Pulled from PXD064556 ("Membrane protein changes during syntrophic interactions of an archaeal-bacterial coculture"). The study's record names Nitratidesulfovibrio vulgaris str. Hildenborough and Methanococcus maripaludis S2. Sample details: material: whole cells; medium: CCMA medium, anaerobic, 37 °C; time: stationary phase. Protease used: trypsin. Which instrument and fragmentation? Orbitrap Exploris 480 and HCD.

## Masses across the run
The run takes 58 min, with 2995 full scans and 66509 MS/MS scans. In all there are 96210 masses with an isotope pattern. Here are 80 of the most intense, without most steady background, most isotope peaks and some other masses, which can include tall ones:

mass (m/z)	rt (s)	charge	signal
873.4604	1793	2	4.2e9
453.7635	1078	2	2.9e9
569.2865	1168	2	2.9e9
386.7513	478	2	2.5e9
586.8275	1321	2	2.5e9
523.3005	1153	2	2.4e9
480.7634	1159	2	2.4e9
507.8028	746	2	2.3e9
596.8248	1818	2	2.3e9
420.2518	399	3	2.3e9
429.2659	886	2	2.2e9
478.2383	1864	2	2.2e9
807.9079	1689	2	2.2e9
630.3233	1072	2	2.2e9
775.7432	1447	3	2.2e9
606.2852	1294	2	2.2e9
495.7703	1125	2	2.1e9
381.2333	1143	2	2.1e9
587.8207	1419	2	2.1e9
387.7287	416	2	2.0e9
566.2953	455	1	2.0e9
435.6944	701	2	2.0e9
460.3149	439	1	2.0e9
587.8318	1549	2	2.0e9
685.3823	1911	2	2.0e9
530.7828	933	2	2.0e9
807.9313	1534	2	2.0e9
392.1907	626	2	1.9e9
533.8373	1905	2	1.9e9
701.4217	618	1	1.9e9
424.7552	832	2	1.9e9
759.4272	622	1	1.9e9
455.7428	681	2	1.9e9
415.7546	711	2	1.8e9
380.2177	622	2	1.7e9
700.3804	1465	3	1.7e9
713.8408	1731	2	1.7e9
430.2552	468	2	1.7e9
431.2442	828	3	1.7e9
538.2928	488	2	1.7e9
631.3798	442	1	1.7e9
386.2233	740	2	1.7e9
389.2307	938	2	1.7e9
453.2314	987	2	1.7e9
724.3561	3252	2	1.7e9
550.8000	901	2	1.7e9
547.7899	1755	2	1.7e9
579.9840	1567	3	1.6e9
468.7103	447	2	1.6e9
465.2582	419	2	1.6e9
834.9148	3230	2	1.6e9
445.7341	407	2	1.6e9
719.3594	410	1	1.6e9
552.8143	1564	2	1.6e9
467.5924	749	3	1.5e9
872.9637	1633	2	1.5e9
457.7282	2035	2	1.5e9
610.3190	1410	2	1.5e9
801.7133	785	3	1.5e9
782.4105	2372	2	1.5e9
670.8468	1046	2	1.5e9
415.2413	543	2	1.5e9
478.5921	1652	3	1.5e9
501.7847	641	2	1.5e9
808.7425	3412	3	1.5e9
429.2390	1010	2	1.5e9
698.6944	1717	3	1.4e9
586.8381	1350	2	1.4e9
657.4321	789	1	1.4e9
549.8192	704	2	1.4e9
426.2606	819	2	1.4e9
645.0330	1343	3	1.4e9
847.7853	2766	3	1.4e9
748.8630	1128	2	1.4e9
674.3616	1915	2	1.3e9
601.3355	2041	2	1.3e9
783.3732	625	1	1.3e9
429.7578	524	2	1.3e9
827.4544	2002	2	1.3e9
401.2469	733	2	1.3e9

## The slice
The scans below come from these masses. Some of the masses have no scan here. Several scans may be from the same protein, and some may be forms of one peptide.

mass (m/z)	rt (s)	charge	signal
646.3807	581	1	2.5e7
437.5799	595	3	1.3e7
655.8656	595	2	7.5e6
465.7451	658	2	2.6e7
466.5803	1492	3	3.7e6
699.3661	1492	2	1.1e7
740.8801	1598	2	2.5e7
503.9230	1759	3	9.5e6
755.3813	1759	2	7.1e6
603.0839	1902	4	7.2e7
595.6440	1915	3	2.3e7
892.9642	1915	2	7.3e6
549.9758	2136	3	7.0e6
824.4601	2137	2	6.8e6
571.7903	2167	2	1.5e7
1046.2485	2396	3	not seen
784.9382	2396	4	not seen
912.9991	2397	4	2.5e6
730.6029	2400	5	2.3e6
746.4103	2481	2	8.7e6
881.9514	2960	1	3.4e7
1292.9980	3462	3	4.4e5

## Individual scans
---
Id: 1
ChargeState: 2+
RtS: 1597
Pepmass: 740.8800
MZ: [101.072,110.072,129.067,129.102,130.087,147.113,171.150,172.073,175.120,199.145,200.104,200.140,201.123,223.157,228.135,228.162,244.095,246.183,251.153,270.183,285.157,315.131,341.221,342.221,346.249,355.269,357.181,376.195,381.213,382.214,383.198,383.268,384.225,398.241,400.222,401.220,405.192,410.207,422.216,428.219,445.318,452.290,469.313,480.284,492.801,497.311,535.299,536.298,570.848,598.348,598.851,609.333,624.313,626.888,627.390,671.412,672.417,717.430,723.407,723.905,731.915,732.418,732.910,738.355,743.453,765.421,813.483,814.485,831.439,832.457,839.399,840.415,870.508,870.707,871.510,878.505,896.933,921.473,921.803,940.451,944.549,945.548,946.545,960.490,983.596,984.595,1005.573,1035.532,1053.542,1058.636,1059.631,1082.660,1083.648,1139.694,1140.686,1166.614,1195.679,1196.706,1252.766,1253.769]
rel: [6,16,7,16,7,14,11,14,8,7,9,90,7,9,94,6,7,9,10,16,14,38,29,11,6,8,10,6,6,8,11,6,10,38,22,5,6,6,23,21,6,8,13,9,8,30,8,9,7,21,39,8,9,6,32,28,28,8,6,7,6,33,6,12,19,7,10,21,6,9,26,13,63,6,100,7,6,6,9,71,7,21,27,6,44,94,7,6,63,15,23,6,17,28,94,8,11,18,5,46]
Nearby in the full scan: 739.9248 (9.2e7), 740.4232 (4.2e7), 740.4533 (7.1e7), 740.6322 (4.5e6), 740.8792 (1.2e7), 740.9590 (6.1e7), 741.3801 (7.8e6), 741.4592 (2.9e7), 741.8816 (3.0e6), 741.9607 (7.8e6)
Match: AGADILTTNTFGGSR, almost certain, 99%
Protein: Methionine synthase (DVU_1585, Q72BP9, Nitratidesulfovibrio vulgaris)
Peak annotations:
101.072 → a2
129.067 → b2
175.120 → y1
200.104 → b3
315.131 → b4
376.195 → y4
400.222 → a5
410.207 → b5-H2O
428.219 → b5
624.313 → y6
738.355 → y7
839.399 → y8
840.415 → b9-NH3
940.451 → y9
1035.532 → y10-H2O
1053.542 → y10
1166.614 → y11
Probable second peptide in the scan: NIIGVIGAAPEVAKK (2+, m/z 740.45): y1 147.113, b2 228.135, b3 341.221, y3 346.249, b4 398.241, y4 445.318, b5 497.311, y6 671.412, y8 813.483, y9 870.508, y10 983.596, y11 1082.660, y13 1252.766

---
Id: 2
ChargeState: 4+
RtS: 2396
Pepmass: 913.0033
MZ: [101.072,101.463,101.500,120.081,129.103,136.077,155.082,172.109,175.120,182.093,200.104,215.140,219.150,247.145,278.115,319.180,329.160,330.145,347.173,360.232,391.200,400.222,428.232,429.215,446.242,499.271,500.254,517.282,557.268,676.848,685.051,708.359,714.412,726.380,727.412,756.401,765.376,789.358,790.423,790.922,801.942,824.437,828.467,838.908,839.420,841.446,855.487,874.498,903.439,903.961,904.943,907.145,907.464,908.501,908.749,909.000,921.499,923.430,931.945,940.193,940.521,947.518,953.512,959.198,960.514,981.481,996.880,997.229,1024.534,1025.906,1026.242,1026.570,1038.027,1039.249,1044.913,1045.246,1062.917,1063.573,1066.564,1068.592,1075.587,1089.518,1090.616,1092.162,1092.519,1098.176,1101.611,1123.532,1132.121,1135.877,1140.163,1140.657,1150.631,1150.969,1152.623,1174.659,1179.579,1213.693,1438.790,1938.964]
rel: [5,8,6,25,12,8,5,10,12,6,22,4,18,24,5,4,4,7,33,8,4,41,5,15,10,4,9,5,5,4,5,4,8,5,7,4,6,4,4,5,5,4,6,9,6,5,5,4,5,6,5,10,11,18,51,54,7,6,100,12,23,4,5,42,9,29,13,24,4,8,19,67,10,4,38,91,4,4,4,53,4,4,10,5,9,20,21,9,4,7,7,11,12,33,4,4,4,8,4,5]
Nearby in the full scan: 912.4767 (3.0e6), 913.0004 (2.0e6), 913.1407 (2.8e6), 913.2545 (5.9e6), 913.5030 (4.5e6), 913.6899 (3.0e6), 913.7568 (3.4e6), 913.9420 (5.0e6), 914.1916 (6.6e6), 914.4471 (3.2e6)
Match: QAFVAGSIGPTGHFVKPLGEVEPAALVAAFREQVR, almost certain, 99%
Protein: Methionine synthase (DVU_1585, Q72BP9, Nitratidesulfovibrio vulgaris)
Peak annotations:
101.072 → a1
120.081 → immonium F
155.082 → internal-GP
172.109 → a2
175.120 → y1
182.093 → b2-H2O
200.104 → b2
219.150 → internal-FV-CO
247.145 → internal-FV
319.180 → a3
329.160 → b3-H2O
330.145 → b3-NH3
347.173 → b3
428.232 → b4-H2O
429.215 → b4-NH3
446.242 → b4
499.271 → b5-H2O
500.254 → b5-NH3
517.282 → b5
557.268 → b6-NH3
676.848 → b14-H2O^2
714.412 → y13^2
726.380 → b15-H2O^2
727.412 → y20^3
756.401 → b8-H2O
790.423 → b16-H2O^2
790.922 → b16-NH3^2
828.467 → y15^2
908.501 → p-H2O^4
908.749 → p-NH3^4
909.000 → p-NH3^4 iso1
921.499 → y17^2
940.193 → y26^3
940.521 → y26^3 iso1
959.198 → y27^3
996.880 → y28^3
1025.906 → y29^3
1026.242 → y29^3 iso1
1026.570 → y19^2
1044.913 → y30^3
1045.246 → y30^3 iso1
1068.592 → y31^3
1075.587 → y9
1090.616 → y20^2
1101.611 → y32^3
1140.163 → y21^2
1140.657 → y21^2 iso1
1150.631 → y33^3
1150.969 → y33^3 iso1
1213.693 → y22^2

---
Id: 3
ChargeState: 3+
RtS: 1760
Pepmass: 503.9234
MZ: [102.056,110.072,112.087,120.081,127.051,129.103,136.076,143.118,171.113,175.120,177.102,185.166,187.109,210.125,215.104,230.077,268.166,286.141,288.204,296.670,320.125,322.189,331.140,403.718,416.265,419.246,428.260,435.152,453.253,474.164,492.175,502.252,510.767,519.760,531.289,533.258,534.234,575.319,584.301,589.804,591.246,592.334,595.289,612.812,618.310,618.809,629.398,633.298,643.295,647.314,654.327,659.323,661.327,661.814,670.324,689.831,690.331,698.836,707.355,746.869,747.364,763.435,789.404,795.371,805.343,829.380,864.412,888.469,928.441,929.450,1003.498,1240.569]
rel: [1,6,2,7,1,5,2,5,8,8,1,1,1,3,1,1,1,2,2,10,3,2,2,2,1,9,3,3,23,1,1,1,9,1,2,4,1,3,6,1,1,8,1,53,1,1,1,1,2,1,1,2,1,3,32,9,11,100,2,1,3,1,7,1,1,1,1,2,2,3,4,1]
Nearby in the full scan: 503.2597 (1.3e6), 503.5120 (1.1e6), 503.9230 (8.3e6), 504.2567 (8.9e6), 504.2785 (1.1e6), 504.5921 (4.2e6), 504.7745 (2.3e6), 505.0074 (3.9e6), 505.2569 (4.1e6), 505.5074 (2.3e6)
Match: LGDGFDVVDFNRR, almost certain, 99%
Protein: Methionine synthase (DVU_1585, Q72BP9, Nitratidesulfovibrio vulgaris)
Peak annotations:
112.087 → immonium R-NH3
120.081 → immonium F
143.118 → a2
171.113 → b2
175.120 → y1
187.109 → internal-DV-CO
215.104 → internal-DV
230.077 → internal-GDG
286.141 → b3
296.670 → y4^2
320.125 → internal-DGF
403.718 → y6^2
435.152 → internal-DGFD
453.253 → y7^2
502.252 → y8-NH3^2
510.767 → y8^2
584.301 → y9^2
592.334 → y4
612.812 → y10^2
659.323 → b12-H2O^2
661.814 → y11-NH3^2
670.324 → y11^2
689.831 → y12-H2O^2
690.331 → y5-NH3
698.836 → y12^2
707.355 → y5
789.404 → y6-NH3
888.469 → y7-NH3
1003.498 → y8-NH3

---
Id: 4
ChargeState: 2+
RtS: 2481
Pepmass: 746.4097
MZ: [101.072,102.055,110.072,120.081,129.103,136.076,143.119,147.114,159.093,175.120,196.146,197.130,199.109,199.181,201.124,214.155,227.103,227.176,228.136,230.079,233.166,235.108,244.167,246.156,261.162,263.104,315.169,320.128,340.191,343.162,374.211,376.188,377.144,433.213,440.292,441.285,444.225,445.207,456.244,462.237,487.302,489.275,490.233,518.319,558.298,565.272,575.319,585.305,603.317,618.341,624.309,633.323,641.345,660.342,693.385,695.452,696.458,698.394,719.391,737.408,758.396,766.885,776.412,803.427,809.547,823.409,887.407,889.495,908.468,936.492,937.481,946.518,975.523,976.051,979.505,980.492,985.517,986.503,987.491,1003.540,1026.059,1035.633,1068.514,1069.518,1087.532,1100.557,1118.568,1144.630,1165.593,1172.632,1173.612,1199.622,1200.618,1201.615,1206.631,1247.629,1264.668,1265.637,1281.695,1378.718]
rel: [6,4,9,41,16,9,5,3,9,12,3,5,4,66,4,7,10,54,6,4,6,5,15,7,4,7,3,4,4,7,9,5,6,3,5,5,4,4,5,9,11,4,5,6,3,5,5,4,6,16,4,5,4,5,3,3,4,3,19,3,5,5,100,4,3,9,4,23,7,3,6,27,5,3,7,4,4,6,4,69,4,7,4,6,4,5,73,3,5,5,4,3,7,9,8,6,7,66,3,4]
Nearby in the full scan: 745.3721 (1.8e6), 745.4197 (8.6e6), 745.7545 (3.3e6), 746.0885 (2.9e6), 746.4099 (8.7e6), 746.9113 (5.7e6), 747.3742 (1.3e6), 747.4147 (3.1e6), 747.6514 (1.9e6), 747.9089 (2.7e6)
Match: LLFDGGLGTMLQAR, almost certain, 99%
Protein: Methionine synthase (DVU_1585, Q72BP9, Nitratidesulfovibrio vulgaris)
Peak annotations:
101.072 → immonium Q
120.081 → immonium F
175.120 → y1
199.181 → a2
227.176 → b2
228.136 → internal-GGL
230.079 → internal-DGG
233.166 → internal-LF-CO
235.108 → internal-FD-CO
246.156 → y2
261.162 → internal-LF
263.104 → internal-FD
320.128 → internal-FDG
343.162 → internal-DGGL
376.188 → internal-LFD
433.213 → internal-LFDG
487.302 → y4
489.275 → b4
575.319 → a6
585.305 → b6-H2O
603.317 → b6
618.341 → y5
633.323 → y12^2
698.394 → b7-H2O
719.391 → y6
737.408 → p-H2O^2
758.396 → y7-H2O
776.412 → y7
889.495 → y8
946.518 → y9
1003.540 → y10
1100.557 → y11-H2O
1118.568 → y11
1247.629 → y12-H2O
1265.637 → y12
1378.718 → y13

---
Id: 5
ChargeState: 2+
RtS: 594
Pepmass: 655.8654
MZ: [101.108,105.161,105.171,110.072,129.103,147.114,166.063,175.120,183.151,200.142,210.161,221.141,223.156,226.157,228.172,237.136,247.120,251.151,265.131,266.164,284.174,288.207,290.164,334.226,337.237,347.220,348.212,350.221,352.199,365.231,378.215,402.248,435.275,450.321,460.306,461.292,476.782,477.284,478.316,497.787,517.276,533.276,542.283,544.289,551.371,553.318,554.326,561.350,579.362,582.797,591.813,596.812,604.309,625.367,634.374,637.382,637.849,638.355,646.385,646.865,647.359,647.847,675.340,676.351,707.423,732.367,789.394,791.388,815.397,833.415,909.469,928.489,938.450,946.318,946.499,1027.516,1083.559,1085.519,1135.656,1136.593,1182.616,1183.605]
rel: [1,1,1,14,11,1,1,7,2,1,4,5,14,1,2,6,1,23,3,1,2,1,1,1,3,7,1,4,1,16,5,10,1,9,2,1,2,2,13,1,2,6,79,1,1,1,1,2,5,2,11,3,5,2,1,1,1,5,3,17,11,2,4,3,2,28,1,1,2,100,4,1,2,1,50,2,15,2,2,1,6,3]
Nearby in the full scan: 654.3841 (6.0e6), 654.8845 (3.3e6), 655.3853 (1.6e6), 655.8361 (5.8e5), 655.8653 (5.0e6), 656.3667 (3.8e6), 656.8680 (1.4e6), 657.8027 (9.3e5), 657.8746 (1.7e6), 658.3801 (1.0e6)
Match: KVHITGASDNLR, almost certain, 99%
Protein: Response regulator/anti-anti-sigma factor (DVU_0581, Q72EJ7, Nitratidesulfovibrio vulgaris)
Peak annotations:
101.108 → a1
110.072 → immonium H
175.120 → y1
210.161 → b2-H2O
223.156 → internal-HI-CO
228.172 → b2
237.136 → internal-VH
251.151 → internal-HI
288.207 → y2
337.237 → a3
347.220 → b3-H2O
350.221 → internal-VHI
352.199 → internal-HIT
365.231 → b3
402.248 → y3
450.321 → a4
460.306 → b4-H2O
461.292 → b4-NH3
478.316 → b4
517.276 → y4
533.276 → y10-H2O^2
542.283 → y10^2
551.371 → a5
561.350 → b5-H2O
579.362 → b5
591.813 → y11^2
604.309 → y5
646.865 → p-H2O^2
647.359 → p-NH3^2
675.340 → y6
707.423 → b7
732.367 → y7
815.397 → y8-H2O
833.415 → y8
928.489 → y9-H2O
946.499 → y9
1083.559 → y10
1182.616 → y11

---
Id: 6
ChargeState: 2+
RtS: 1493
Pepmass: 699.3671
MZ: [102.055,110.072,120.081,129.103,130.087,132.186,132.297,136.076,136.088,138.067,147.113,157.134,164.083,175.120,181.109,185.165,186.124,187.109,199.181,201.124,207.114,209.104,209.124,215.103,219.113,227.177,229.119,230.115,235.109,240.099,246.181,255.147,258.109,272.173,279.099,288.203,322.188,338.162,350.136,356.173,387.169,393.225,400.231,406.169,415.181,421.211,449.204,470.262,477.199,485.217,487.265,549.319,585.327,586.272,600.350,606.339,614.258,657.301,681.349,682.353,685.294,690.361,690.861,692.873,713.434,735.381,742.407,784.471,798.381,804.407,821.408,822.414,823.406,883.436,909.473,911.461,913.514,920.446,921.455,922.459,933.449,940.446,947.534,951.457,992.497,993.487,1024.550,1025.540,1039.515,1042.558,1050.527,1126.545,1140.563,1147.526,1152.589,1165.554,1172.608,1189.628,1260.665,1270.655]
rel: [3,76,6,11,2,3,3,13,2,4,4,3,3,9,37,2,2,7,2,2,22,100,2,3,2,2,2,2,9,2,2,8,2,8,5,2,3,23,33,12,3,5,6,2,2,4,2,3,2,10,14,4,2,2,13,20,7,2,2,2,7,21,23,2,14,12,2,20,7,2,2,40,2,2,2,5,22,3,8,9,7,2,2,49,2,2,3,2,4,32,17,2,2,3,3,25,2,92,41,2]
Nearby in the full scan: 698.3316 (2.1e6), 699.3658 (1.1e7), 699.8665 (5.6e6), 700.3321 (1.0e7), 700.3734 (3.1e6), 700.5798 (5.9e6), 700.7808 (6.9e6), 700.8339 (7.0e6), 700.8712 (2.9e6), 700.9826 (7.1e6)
Match: HAFEEALLSGAPR, almost certain, 99%
Protein: Response regulator/anti-anti-sigma factor (DVU_0581, Q72EJ7, Nitratidesulfovibrio vulgaris)
Peak annotations:
102.055 → immonium E
110.072 → immonium H
120.081 → immonium F
175.120 → y1
181.109 → a2
199.181 → internal-LL-CO
201.124 → internal-LS
209.104 → b2
219.113 → internal-AF
227.177 → internal-LL
255.147 → y2-NH3
272.173 → y2
338.162 → b3-H2O
356.173 → b3
400.231 → y4
477.199 → internal-AFEE
485.217 → b4
487.265 → y5
600.350 → y6
614.258 → b5
657.301 → a6
685.294 → b6
690.361 → p-H2O^2
690.861 → p-H2O^2 iso1
713.434 → y7
784.471 → y8
798.381 → b7
911.461 → b8
913.514 → y9
1024.550 → y10-H2O
1025.540 → y10-NH3
1042.558 → y10
1172.608 → y11-NH3
1189.628 → y11
1260.665 → y12
Probable second peptide in the scan: AYDVESEGGVAFR (2+, m/z 700.33): b2 235.109, y2 322.188, b3 350.136, y3 393.225, b4 449.204, y5 549.319, y6 606.339, y7 735.381, y8 822.414, y9 951.457, y10 1050.527, y11 1165.554

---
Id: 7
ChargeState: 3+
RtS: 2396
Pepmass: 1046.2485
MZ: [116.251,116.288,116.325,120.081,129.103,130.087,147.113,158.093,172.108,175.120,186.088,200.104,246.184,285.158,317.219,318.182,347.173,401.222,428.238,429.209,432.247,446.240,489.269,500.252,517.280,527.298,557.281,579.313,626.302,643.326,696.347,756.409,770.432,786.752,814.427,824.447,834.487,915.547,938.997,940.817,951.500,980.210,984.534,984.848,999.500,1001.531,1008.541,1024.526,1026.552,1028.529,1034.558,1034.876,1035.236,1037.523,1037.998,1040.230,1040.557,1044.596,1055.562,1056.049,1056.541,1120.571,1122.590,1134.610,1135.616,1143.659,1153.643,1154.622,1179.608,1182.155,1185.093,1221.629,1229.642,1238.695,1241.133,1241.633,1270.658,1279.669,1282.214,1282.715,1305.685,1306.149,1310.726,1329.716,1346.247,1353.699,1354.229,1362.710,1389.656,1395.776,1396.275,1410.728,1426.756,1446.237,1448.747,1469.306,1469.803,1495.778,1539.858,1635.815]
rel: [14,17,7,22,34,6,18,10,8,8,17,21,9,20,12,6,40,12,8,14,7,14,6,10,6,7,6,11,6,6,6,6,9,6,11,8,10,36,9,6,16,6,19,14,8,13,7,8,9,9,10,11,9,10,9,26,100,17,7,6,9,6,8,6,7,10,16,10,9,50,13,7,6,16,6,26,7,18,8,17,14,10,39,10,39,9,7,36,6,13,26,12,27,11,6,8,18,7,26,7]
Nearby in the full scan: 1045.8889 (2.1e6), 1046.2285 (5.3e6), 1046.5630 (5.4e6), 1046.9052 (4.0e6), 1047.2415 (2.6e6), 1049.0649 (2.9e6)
Against scan 2, the neutral mass is about 512.26 Da lighter. Shared peaks include scan 2's b2, b3, b4, b5 and y1. Shifted by that mass, divided by the ion's charge: scan 2's y19^2 to 770.432 (y15^2 here), y20^2 to 834.487 (y16^2 here).
Match: QAFVAGSIGPTGHFVKPLGEVEPAALVAAFR, almost certain, 99%
Protein: Methionine synthase (DVU_1585, Q72BP9, Nitratidesulfovibrio vulgaris)
Peak annotations:
120.081 → immonium F
158.093 → y1-NH3
172.108 → a2
175.120 → y1
200.104 → b2
318.182 → internal-AFV
347.173 → b3
446.240 → b4
500.252 → b5-NH3
517.280 → b5
557.281 → b6-NH3
643.326 → b7-H2O
756.409 → b8-H2O
770.432 → y15^2
834.487 → y16^2
915.547 → y9
1040.230 → p-H2O^3
1040.557 → p-NH3^3
1044.596 → y10
1143.659 → y11
1153.643 → y22^2
1182.155 → y23^2
1238.695 → y24^2
1282.214 → y25^2
1282.715 → y25^2 iso1
1310.726 → y26^2
1329.716 → y13
1346.247 → y27^2
1395.776 → y28^2
1396.275 → y28^2 iso1
1469.306 → y29^2
1469.803 → y29^2 iso1
1539.858 → y15
Probable second peptide in the scan: NAVKNKLEELGYRLEEDQLNTVFDAVK (3+, m/z 1045.89): y1 147.113, b2 186.088, y2 246.184, b3 285.158, y3 317.219, y4 432.247, b5 527.298, y5 579.313

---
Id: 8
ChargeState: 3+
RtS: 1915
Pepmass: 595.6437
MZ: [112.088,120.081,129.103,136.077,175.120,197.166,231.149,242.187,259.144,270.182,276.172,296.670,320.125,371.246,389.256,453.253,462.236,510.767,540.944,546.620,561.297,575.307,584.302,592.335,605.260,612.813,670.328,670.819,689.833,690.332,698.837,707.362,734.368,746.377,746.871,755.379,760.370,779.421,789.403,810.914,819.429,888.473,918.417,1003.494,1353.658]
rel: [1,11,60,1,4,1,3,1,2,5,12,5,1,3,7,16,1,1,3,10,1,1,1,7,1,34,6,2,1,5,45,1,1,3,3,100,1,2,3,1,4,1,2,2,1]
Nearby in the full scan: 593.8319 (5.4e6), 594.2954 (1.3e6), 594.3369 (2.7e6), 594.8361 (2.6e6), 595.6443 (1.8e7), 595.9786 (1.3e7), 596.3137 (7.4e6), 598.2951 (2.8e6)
Relative to scan 3, this peptide measures about 275.16 Da heavier. The peaks in common include that scan's y4^2, y5, y7^2, y8^2, y9^2, y10^2, y11^2 and y12^2.
Match: FKLGDGFDVVDFNRR, almost certain, 99%
Protein: Methionine synthase (DVU_1585, Q72BP9, Nitratidesulfovibrio vulgaris)
Peak annotations:
112.088 → immonium R-NH3
120.081 → immonium F
175.120 → y1
242.187 → internal-KL
259.144 → b2-NH3
276.172 → b2
296.670 → y4^2
320.125 → internal-DGF
371.246 → b3-H2O
389.256 → b3
453.253 → y7^2
510.767 → y8^2
546.620 → y14^3
575.307 → y4-NH3
584.302 → y9^2
592.335 → y4
612.813 → y10^2
670.328 → y11^2
689.833 → y12-H2O^2
690.332 → y5-NH3
698.837 → y12^2
707.362 → y5
746.377 → y13-H2O^2
746.871 → y13-NH3^2
755.379 → y13^2
789.403 → y6-NH3
810.914 → y14-NH3^2
819.429 → y14^2
888.473 → y7-NH3
1003.494 → y8-NH3

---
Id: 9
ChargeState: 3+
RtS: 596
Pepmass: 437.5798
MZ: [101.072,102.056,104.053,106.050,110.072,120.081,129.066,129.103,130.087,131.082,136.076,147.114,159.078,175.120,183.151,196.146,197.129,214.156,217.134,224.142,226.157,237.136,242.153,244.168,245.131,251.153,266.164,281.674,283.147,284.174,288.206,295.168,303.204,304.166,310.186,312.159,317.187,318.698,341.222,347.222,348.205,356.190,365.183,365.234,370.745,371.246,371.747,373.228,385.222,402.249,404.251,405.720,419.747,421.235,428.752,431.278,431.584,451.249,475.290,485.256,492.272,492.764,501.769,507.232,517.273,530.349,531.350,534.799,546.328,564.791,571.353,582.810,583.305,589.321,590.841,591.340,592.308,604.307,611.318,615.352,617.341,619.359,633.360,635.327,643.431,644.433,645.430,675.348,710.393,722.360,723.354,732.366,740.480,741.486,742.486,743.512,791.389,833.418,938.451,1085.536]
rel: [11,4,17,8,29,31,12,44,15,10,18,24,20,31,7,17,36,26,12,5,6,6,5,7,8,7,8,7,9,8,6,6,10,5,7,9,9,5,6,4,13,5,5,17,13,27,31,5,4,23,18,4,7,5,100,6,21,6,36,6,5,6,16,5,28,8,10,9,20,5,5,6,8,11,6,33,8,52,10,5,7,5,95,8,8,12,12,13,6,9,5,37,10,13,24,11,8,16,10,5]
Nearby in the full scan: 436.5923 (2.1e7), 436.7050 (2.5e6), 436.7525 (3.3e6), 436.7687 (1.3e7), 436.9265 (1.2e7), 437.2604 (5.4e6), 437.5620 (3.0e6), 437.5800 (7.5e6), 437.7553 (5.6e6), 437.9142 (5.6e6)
Same neutral mass as scan 5, at another charge and at about the same time. Recurring here: that scan's y1, y2, y3, y4, y5, y6, y7 and y8.
Match: KVHITGASDNLR, almost certain, 99%
Protein: Response regulator/anti-anti-sigma factor (DVU_0581, Q72EJ7, Nitratidesulfovibrio vulgaris)
Peak annotations:
110.072 → immonium H
175.120 → y1
281.674 → b5-NH3^2
288.206 → y2
310.186 → b6-NH3^2
318.698 → b6^2
347.222 → b3-H2O
348.205 → b3-NH3
365.234 → b3
385.222 → y3-NH3
402.249 → y3
431.584 → p-H2O^3
517.273 → y4
582.810 → y11-H2O^2
583.305 → y11-NH3^2
604.307 → y5
619.359 → b6-NH3
675.348 → y6
732.366 → y7
833.418 → y8

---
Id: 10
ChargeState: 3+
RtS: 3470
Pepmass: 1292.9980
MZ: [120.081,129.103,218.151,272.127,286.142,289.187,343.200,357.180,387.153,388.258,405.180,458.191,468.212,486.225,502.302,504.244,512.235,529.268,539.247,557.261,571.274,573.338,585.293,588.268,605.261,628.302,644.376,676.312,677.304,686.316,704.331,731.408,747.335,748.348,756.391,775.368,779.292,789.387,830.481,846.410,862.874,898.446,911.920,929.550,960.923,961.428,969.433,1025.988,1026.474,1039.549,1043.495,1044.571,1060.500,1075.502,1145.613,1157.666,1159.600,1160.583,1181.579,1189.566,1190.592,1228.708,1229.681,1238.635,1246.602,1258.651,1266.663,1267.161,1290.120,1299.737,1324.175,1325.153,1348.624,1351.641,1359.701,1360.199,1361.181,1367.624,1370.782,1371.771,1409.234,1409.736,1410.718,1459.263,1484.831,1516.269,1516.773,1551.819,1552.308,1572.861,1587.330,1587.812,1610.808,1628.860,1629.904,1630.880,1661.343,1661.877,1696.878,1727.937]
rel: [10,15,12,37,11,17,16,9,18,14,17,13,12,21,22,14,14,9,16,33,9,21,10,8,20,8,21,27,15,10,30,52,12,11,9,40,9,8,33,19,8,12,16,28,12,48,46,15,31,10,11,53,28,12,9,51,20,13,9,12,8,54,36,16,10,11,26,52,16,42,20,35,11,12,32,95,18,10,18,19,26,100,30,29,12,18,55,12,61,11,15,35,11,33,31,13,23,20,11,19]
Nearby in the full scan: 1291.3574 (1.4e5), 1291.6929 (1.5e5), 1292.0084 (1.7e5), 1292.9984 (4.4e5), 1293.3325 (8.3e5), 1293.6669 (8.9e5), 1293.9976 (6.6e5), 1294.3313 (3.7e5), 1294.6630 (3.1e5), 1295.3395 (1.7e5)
Match: no peptide assigned

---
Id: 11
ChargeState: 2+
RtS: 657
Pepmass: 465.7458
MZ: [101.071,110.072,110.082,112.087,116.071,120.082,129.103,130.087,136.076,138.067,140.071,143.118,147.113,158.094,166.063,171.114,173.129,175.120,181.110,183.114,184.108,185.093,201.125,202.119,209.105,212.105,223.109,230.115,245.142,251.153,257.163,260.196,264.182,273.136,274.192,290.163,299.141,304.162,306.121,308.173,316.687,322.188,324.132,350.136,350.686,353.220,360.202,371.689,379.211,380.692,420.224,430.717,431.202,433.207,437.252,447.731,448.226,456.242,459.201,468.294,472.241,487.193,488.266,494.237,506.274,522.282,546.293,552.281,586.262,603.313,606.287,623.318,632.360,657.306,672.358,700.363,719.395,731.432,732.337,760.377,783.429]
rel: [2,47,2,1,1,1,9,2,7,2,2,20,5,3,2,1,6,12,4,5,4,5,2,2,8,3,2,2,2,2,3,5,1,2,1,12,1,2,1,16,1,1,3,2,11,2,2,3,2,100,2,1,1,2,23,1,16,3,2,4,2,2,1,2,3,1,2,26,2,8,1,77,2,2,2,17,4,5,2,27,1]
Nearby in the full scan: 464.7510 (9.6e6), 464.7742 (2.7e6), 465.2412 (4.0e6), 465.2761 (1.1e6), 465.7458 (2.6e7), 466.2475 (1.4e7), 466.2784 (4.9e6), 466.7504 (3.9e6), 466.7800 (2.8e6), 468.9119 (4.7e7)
Match: GIHADYVR, almost certain, 99%
Protein: Methionine synthase (DVU_1585, Q72BP9, Nitratidesulfovibrio vulgaris)
Peak annotations:
110.072 → immonium H
112.087 → immonium R-NH3
136.076 → immonium Y
143.118 → a2
158.094 → y1-NH3
171.114 → b2
175.120 → y1
181.110 → internal-HA-CO
209.105 → internal-HA
251.153 → internal-IH
257.163 → y2-NH3
274.192 → y2
290.163 → b3-H2O
308.173 → b3
322.188 → internal-IHA
324.132 → internal-HAD
350.136 → internal-ADY
371.689 → y6-H2O^2
379.211 → b4
380.692 → y6^2
420.224 → y3-NH3
437.252 → y3
487.193 → internal-HADY
494.237 → b5
552.281 → y4
606.287 → y5-NH3
623.318 → y5
657.306 → b6
760.377 → y6
Probable second peptide in the scan: QTPGLEER (2+, m/z 465.24): b2 230.115, y2 304.162, y3 433.207, y4 546.293, y5 603.313, y6 700.363

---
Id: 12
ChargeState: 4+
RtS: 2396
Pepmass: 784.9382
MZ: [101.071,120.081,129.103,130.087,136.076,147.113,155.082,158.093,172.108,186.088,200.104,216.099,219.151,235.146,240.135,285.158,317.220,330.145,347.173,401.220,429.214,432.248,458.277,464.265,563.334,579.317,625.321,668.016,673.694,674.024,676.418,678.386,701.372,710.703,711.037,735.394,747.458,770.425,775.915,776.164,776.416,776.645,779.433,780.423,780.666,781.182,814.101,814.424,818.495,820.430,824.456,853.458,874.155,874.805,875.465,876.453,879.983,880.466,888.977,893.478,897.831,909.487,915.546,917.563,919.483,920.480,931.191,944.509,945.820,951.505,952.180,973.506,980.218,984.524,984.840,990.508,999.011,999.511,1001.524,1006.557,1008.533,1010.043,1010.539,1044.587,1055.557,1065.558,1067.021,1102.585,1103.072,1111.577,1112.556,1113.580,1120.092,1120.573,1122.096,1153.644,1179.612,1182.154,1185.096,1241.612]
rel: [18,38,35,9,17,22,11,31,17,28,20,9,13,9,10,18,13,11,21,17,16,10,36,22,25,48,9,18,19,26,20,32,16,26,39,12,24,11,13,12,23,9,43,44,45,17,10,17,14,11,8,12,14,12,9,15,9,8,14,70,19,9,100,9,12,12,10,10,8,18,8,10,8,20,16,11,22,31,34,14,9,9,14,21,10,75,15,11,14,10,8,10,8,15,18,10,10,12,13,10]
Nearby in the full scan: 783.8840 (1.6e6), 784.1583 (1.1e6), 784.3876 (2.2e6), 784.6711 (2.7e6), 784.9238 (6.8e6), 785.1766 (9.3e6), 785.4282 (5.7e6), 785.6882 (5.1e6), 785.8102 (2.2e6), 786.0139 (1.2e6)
Same neutral mass as scan 7, at another charge and at about the same time. The peaks in common include scan 7's b2, b3, y9, y10, y22^2 and y23^2.
Match: QAFVAGSIGPTGHFVKPLGEVEPAALVAAFR, almost certain, 99%
Protein: Methionine synthase (DVU_1585, Q72BP9, Nitratidesulfovibrio vulgaris)
Peak annotations:
101.071 → a1
120.081 → immonium F
158.093 → y1-NH3
172.108 → a2
200.104 → b2
216.099 → internal-AGS
240.135 → internal-PAA
330.145 → b3-NH3
347.173 → b3
429.214 → b4-NH3
458.277 → y9^2
464.265 → y4
563.334 → y5
625.321 → internal-PLGEVE
676.418 → y6
747.458 → y7
818.495 → y8
874.155 → y26^3
897.831 → y27^3
915.546 → y9
1044.587 → y10
1102.585 → b22-H2O^2
1103.072 → b22-NH3^2
1153.644 → y22^2
1182.154 → y23^2

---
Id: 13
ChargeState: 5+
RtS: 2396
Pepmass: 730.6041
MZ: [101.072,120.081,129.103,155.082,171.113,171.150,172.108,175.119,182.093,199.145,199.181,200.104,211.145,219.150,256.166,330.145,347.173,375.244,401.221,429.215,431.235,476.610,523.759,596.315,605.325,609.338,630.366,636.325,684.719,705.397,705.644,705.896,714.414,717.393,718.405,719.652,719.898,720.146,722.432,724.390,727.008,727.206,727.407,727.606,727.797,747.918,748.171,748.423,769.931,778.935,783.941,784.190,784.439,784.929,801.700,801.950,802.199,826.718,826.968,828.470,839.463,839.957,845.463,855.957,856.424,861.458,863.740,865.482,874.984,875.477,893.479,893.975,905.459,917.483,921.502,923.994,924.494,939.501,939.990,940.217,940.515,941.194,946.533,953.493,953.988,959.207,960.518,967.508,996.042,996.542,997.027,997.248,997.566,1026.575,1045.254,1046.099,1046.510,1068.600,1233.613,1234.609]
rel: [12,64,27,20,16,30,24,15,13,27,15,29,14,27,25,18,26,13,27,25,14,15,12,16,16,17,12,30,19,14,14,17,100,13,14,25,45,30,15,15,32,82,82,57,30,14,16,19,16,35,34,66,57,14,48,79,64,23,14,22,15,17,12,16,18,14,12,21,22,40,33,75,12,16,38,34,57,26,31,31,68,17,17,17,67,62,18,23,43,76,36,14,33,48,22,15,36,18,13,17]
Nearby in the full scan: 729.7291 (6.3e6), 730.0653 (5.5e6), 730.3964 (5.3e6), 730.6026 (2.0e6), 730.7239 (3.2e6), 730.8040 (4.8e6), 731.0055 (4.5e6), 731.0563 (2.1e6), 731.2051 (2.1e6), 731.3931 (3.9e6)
The same neutral mass as scan 2, in a different charge state and at about the same time. The peaks in common include that scan's y1, y13^2, y15^2, y17^2, y19^2, y20^3, y27^3 and y31^3.
Match: QAFVAGSIGPTGHFVKPLGEVEPAALVAAFREQVR, highly likely, 90%
Protein: Methionine synthase (DVU_1585, Q72BP9, Nitratidesulfovibrio vulgaris)
Peak annotations:
101.072 → a1
120.081 → immonium F
172.108 → a2
175.119 → y1
182.093 → b2-H2O
200.104 → b2
256.166 → internal-AAL
330.145 → b3-NH3
347.173 → b3
375.244 → internal-FVK
429.215 → b4-NH3
476.610 → y13^3
630.366 → y11^2
684.719 → y19^3
705.397 → y13-H2O^2
705.896 → y13-NH3^2
714.414 → y13^2
727.008 → p-H2O^5
727.206 → p-NH3^5
727.407 → y20^3
769.931 → y14-H2O^2
778.935 → y14^2
828.470 → y15^2
921.502 → y17^2
923.994 → b19-H2O^2
924.494 → b19-NH3^2
959.207 → y27^3
1026.575 → y19^2
1068.600 → y31^3

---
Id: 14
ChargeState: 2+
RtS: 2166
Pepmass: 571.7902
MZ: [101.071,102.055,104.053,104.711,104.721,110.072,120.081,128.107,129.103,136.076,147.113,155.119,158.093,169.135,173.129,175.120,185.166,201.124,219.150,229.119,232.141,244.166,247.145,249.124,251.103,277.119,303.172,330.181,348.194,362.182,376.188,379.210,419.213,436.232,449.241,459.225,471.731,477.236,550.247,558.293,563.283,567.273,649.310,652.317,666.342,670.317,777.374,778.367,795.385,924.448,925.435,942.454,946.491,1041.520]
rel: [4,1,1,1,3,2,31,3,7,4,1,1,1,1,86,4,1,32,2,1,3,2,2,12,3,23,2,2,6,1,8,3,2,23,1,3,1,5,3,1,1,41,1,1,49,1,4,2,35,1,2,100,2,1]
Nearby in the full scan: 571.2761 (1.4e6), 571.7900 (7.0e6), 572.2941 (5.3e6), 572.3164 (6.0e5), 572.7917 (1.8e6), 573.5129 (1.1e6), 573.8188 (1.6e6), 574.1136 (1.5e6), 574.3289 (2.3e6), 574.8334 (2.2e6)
Match: TVFEVMGFGR, almost certain, 99%
Protein: Response regulator/anti-anti-sigma factor (DVU_0581, Q72EJ7, Nitratidesulfovibrio vulgaris)
Peak annotations:
102.055 → immonium E
104.053 → immonium M
120.081 → immonium F
158.093 → y1-NH3
173.129 → a2
175.120 → y1
201.124 → b2
219.150 → internal-VF-CO
229.119 → internal-EV
232.141 → y2
247.145 → internal-VF
249.124 → internal-FE-CO
277.119 → internal-FE
330.181 → b3-H2O
348.194 → b3
362.182 → y3-NH3
376.188 → internal-VFE
379.210 → y3
436.232 → y4
449.241 → a4
459.225 → b4-H2O
471.731 → y8^2
477.236 → b4
550.247 → y5-NH3
558.293 → b5-H2O
567.273 → y5
649.310 → y6-NH3
666.342 → y6
777.374 → y7-H2O
795.385 → y7
924.448 → y8-H2O
925.435 → y8-NH3
942.454 → y8
1041.520 → y9

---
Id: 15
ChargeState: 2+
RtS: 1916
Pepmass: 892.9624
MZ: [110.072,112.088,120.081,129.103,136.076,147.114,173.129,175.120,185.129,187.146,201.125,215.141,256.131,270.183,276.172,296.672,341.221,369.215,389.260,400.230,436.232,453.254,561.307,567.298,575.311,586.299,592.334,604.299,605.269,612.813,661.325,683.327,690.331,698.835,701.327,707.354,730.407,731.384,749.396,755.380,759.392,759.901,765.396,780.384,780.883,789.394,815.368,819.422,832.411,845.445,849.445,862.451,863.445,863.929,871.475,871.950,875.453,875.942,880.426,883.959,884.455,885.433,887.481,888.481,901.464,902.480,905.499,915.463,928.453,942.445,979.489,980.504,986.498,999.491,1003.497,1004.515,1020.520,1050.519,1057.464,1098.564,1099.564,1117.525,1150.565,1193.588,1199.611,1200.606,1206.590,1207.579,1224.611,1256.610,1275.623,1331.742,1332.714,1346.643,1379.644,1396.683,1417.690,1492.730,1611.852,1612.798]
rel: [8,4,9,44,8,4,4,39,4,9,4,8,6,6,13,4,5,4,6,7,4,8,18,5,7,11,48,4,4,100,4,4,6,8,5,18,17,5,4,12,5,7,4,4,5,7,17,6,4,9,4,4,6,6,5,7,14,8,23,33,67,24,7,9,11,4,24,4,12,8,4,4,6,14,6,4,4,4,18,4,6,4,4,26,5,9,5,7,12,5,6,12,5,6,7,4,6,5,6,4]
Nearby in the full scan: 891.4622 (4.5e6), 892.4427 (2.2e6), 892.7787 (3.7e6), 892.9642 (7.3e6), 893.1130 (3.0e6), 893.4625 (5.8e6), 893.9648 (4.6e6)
The same neutral mass as scan 8, in a different charge state and at about the same time. Recurring here: scan 8's y1, y4, y5, y7^2, y10^2, y12^2, y13^2 and y14^2.
Match: FKLGDGFDVVDFNRR, almost certain, 99%
Protein: Methionine synthase (DVU_1585, Q72BP9, Nitratidesulfovibrio vulgaris)
Peak annotations:
112.088 → immonium R-NH3
120.081 → immonium F
175.120 → y1
276.172 → b2
389.260 → b3
453.254 → y7^2
561.307 → b5
575.311 → y4-NH3
592.334 → y4
604.299 → y10-NH3^2
612.813 → y10^2
661.325 → y11-H2O^2
690.331 → y5-NH3
698.835 → y12^2
707.354 → y5
755.380 → y13^2
765.396 → b7
789.394 → y6-NH3
819.422 → y14^2
880.426 → b8
883.959 → p-H2O^2
884.455 → p-NH3^2
887.481 → y7-H2O
888.481 → y7-NH3
905.499 → y7
979.489 → b9
1003.497 → y8-NH3
1020.520 → y8
1150.565 → y9-NH3
1193.588 → b11
1206.590 → y10-H2O
1207.579 → y10-NH3
1224.611 → y10
1379.644 → y12-NH3
1396.683 → y12
1492.730 → y13-NH3
Probable second peptide in the scan: ITDSDGDTKLTDTITVAINDGEGPAR (3+, m/z 892.44): b2 215.141, y4 400.230, y6 586.299, y7 701.327, y8 815.368, y9 928.453, y10 999.491, y11 1098.564, y12 1199.611

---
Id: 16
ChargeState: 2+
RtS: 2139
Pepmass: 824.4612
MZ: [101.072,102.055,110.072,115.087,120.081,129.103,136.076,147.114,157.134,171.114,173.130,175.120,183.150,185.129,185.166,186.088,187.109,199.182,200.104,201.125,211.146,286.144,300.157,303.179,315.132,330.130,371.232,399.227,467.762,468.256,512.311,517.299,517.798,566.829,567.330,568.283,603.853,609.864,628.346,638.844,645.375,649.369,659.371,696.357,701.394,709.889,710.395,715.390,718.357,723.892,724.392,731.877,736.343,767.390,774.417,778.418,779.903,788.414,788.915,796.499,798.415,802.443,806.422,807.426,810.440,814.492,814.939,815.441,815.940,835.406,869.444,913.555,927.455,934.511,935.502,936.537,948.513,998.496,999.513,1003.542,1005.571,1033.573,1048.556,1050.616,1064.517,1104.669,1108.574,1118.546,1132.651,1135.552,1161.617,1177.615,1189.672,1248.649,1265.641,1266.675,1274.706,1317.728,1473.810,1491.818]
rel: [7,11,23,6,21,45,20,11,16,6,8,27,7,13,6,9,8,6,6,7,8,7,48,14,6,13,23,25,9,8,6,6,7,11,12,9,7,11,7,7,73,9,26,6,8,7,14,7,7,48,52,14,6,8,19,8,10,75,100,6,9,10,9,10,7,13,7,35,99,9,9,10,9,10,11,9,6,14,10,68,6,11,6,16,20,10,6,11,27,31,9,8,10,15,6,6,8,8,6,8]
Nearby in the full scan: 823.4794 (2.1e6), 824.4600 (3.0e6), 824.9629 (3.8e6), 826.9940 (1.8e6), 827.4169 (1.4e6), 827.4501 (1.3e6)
Compared with scan 4, the neutral mass is about 156.10 Da heavier. Shared peaks include that scan's y1, y10 and y12. Shifted by that mass: scan 4's b4 to 645.375 (b5 here).
Match: RLLFDGGLGTMLQAR, almost certain, 99%
Protein: Methionine synthase (DVU_1585, Q72BP9, Nitratidesulfovibrio vulgaris)
Peak annotations:
101.072 → immonium Q
120.081 → immonium F
175.120 → y1
628.346 → b5-NH3
645.375 → b5
701.394 → y6-H2O
815.441 → p-H2O^2
815.940 → p-NH3^2
1003.542 → y10
1161.617 → b11
1265.641 → y12
1274.706 → b12
1473.810 → b14
1491.818 → y14

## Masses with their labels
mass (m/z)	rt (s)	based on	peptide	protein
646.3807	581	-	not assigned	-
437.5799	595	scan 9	KVHITGASDNLR	Response regulator/anti-anti-sigma factor (Q72EJ7)
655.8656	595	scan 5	KVHITGASDNLR	Response regulator/anti-anti-sigma factor (Q72EJ7)
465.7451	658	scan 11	GIHADYVR	Methionine synthase (Q72BP9)
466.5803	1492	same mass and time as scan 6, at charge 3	HAFEEALLSGAPR	Response regulator/anti-anti-sigma factor (Q72EJ7)
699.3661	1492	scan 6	HAFEEALLSGAPR	Response regulator/anti-anti-sigma factor (Q72EJ7)
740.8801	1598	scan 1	AGADILTTNTFGGSR	Methionine synthase (Q72BP9)
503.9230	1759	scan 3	LGDGFDVVDFNRR	Methionine synthase (Q72BP9)
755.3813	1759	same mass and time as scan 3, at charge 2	LGDGFDVVDFNRR	Methionine synthase (Q72BP9)
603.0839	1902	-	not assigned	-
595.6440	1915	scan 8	FKLGDGFDVVDFNRR	Methionine synthase (Q72BP9)
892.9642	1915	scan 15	FKLGDGFDVVDFNRR	Methionine synthase (Q72BP9)
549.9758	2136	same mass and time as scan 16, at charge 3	RLLFDGGLGTMLQAR	Methionine synthase (Q72BP9)
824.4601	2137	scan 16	RLLFDGGLGTMLQAR	Methionine synthase (Q72BP9)
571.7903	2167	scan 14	TVFEVMGFGR	Response regulator/anti-anti-sigma factor (Q72EJ7)
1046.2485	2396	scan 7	QAFVAGSIGPTGHFVKPLGEVEPAALVAAFR	Methionine synthase (Q72BP9)
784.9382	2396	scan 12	QAFVAGSIGPTGHFVKPLGEVEPAALVAAFR	Methionine synthase (Q72BP9)
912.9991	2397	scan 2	QAFVAGSIGPTGHFVKPLGEVEPAALVAAFREQVR	Methionine synthase (Q72BP9)
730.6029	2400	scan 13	QAFVAGSIGPTGHFVKPLGEVEPAALVAAFREQVR	Methionine synthase (Q72BP9)
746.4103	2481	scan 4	LLFDGGLGTMLQAR	Methionine synthase (Q72BP9)
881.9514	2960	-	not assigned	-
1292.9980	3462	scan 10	not assigned	-

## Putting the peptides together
- Scans 1, 2, 3, 4, 7, 8, 11, 12, 13, 15 and 16: 8 peptides of Methionine synthase (DVU_1585, Q72BP9, Nitratidesulfovibrio vulgaris). These scans cover residues 13-27, 48-85 and 100-134 of its 804 residues.
- Scans 5, 6, 9 and 14: 3 peptides of Response regulator/anti-anti-sigma factor (DVU_0581, Q72EJ7, Nitratidesulfovibrio vulgaris). These scans cover residues 156-168 and 200-221 of its 233 residues.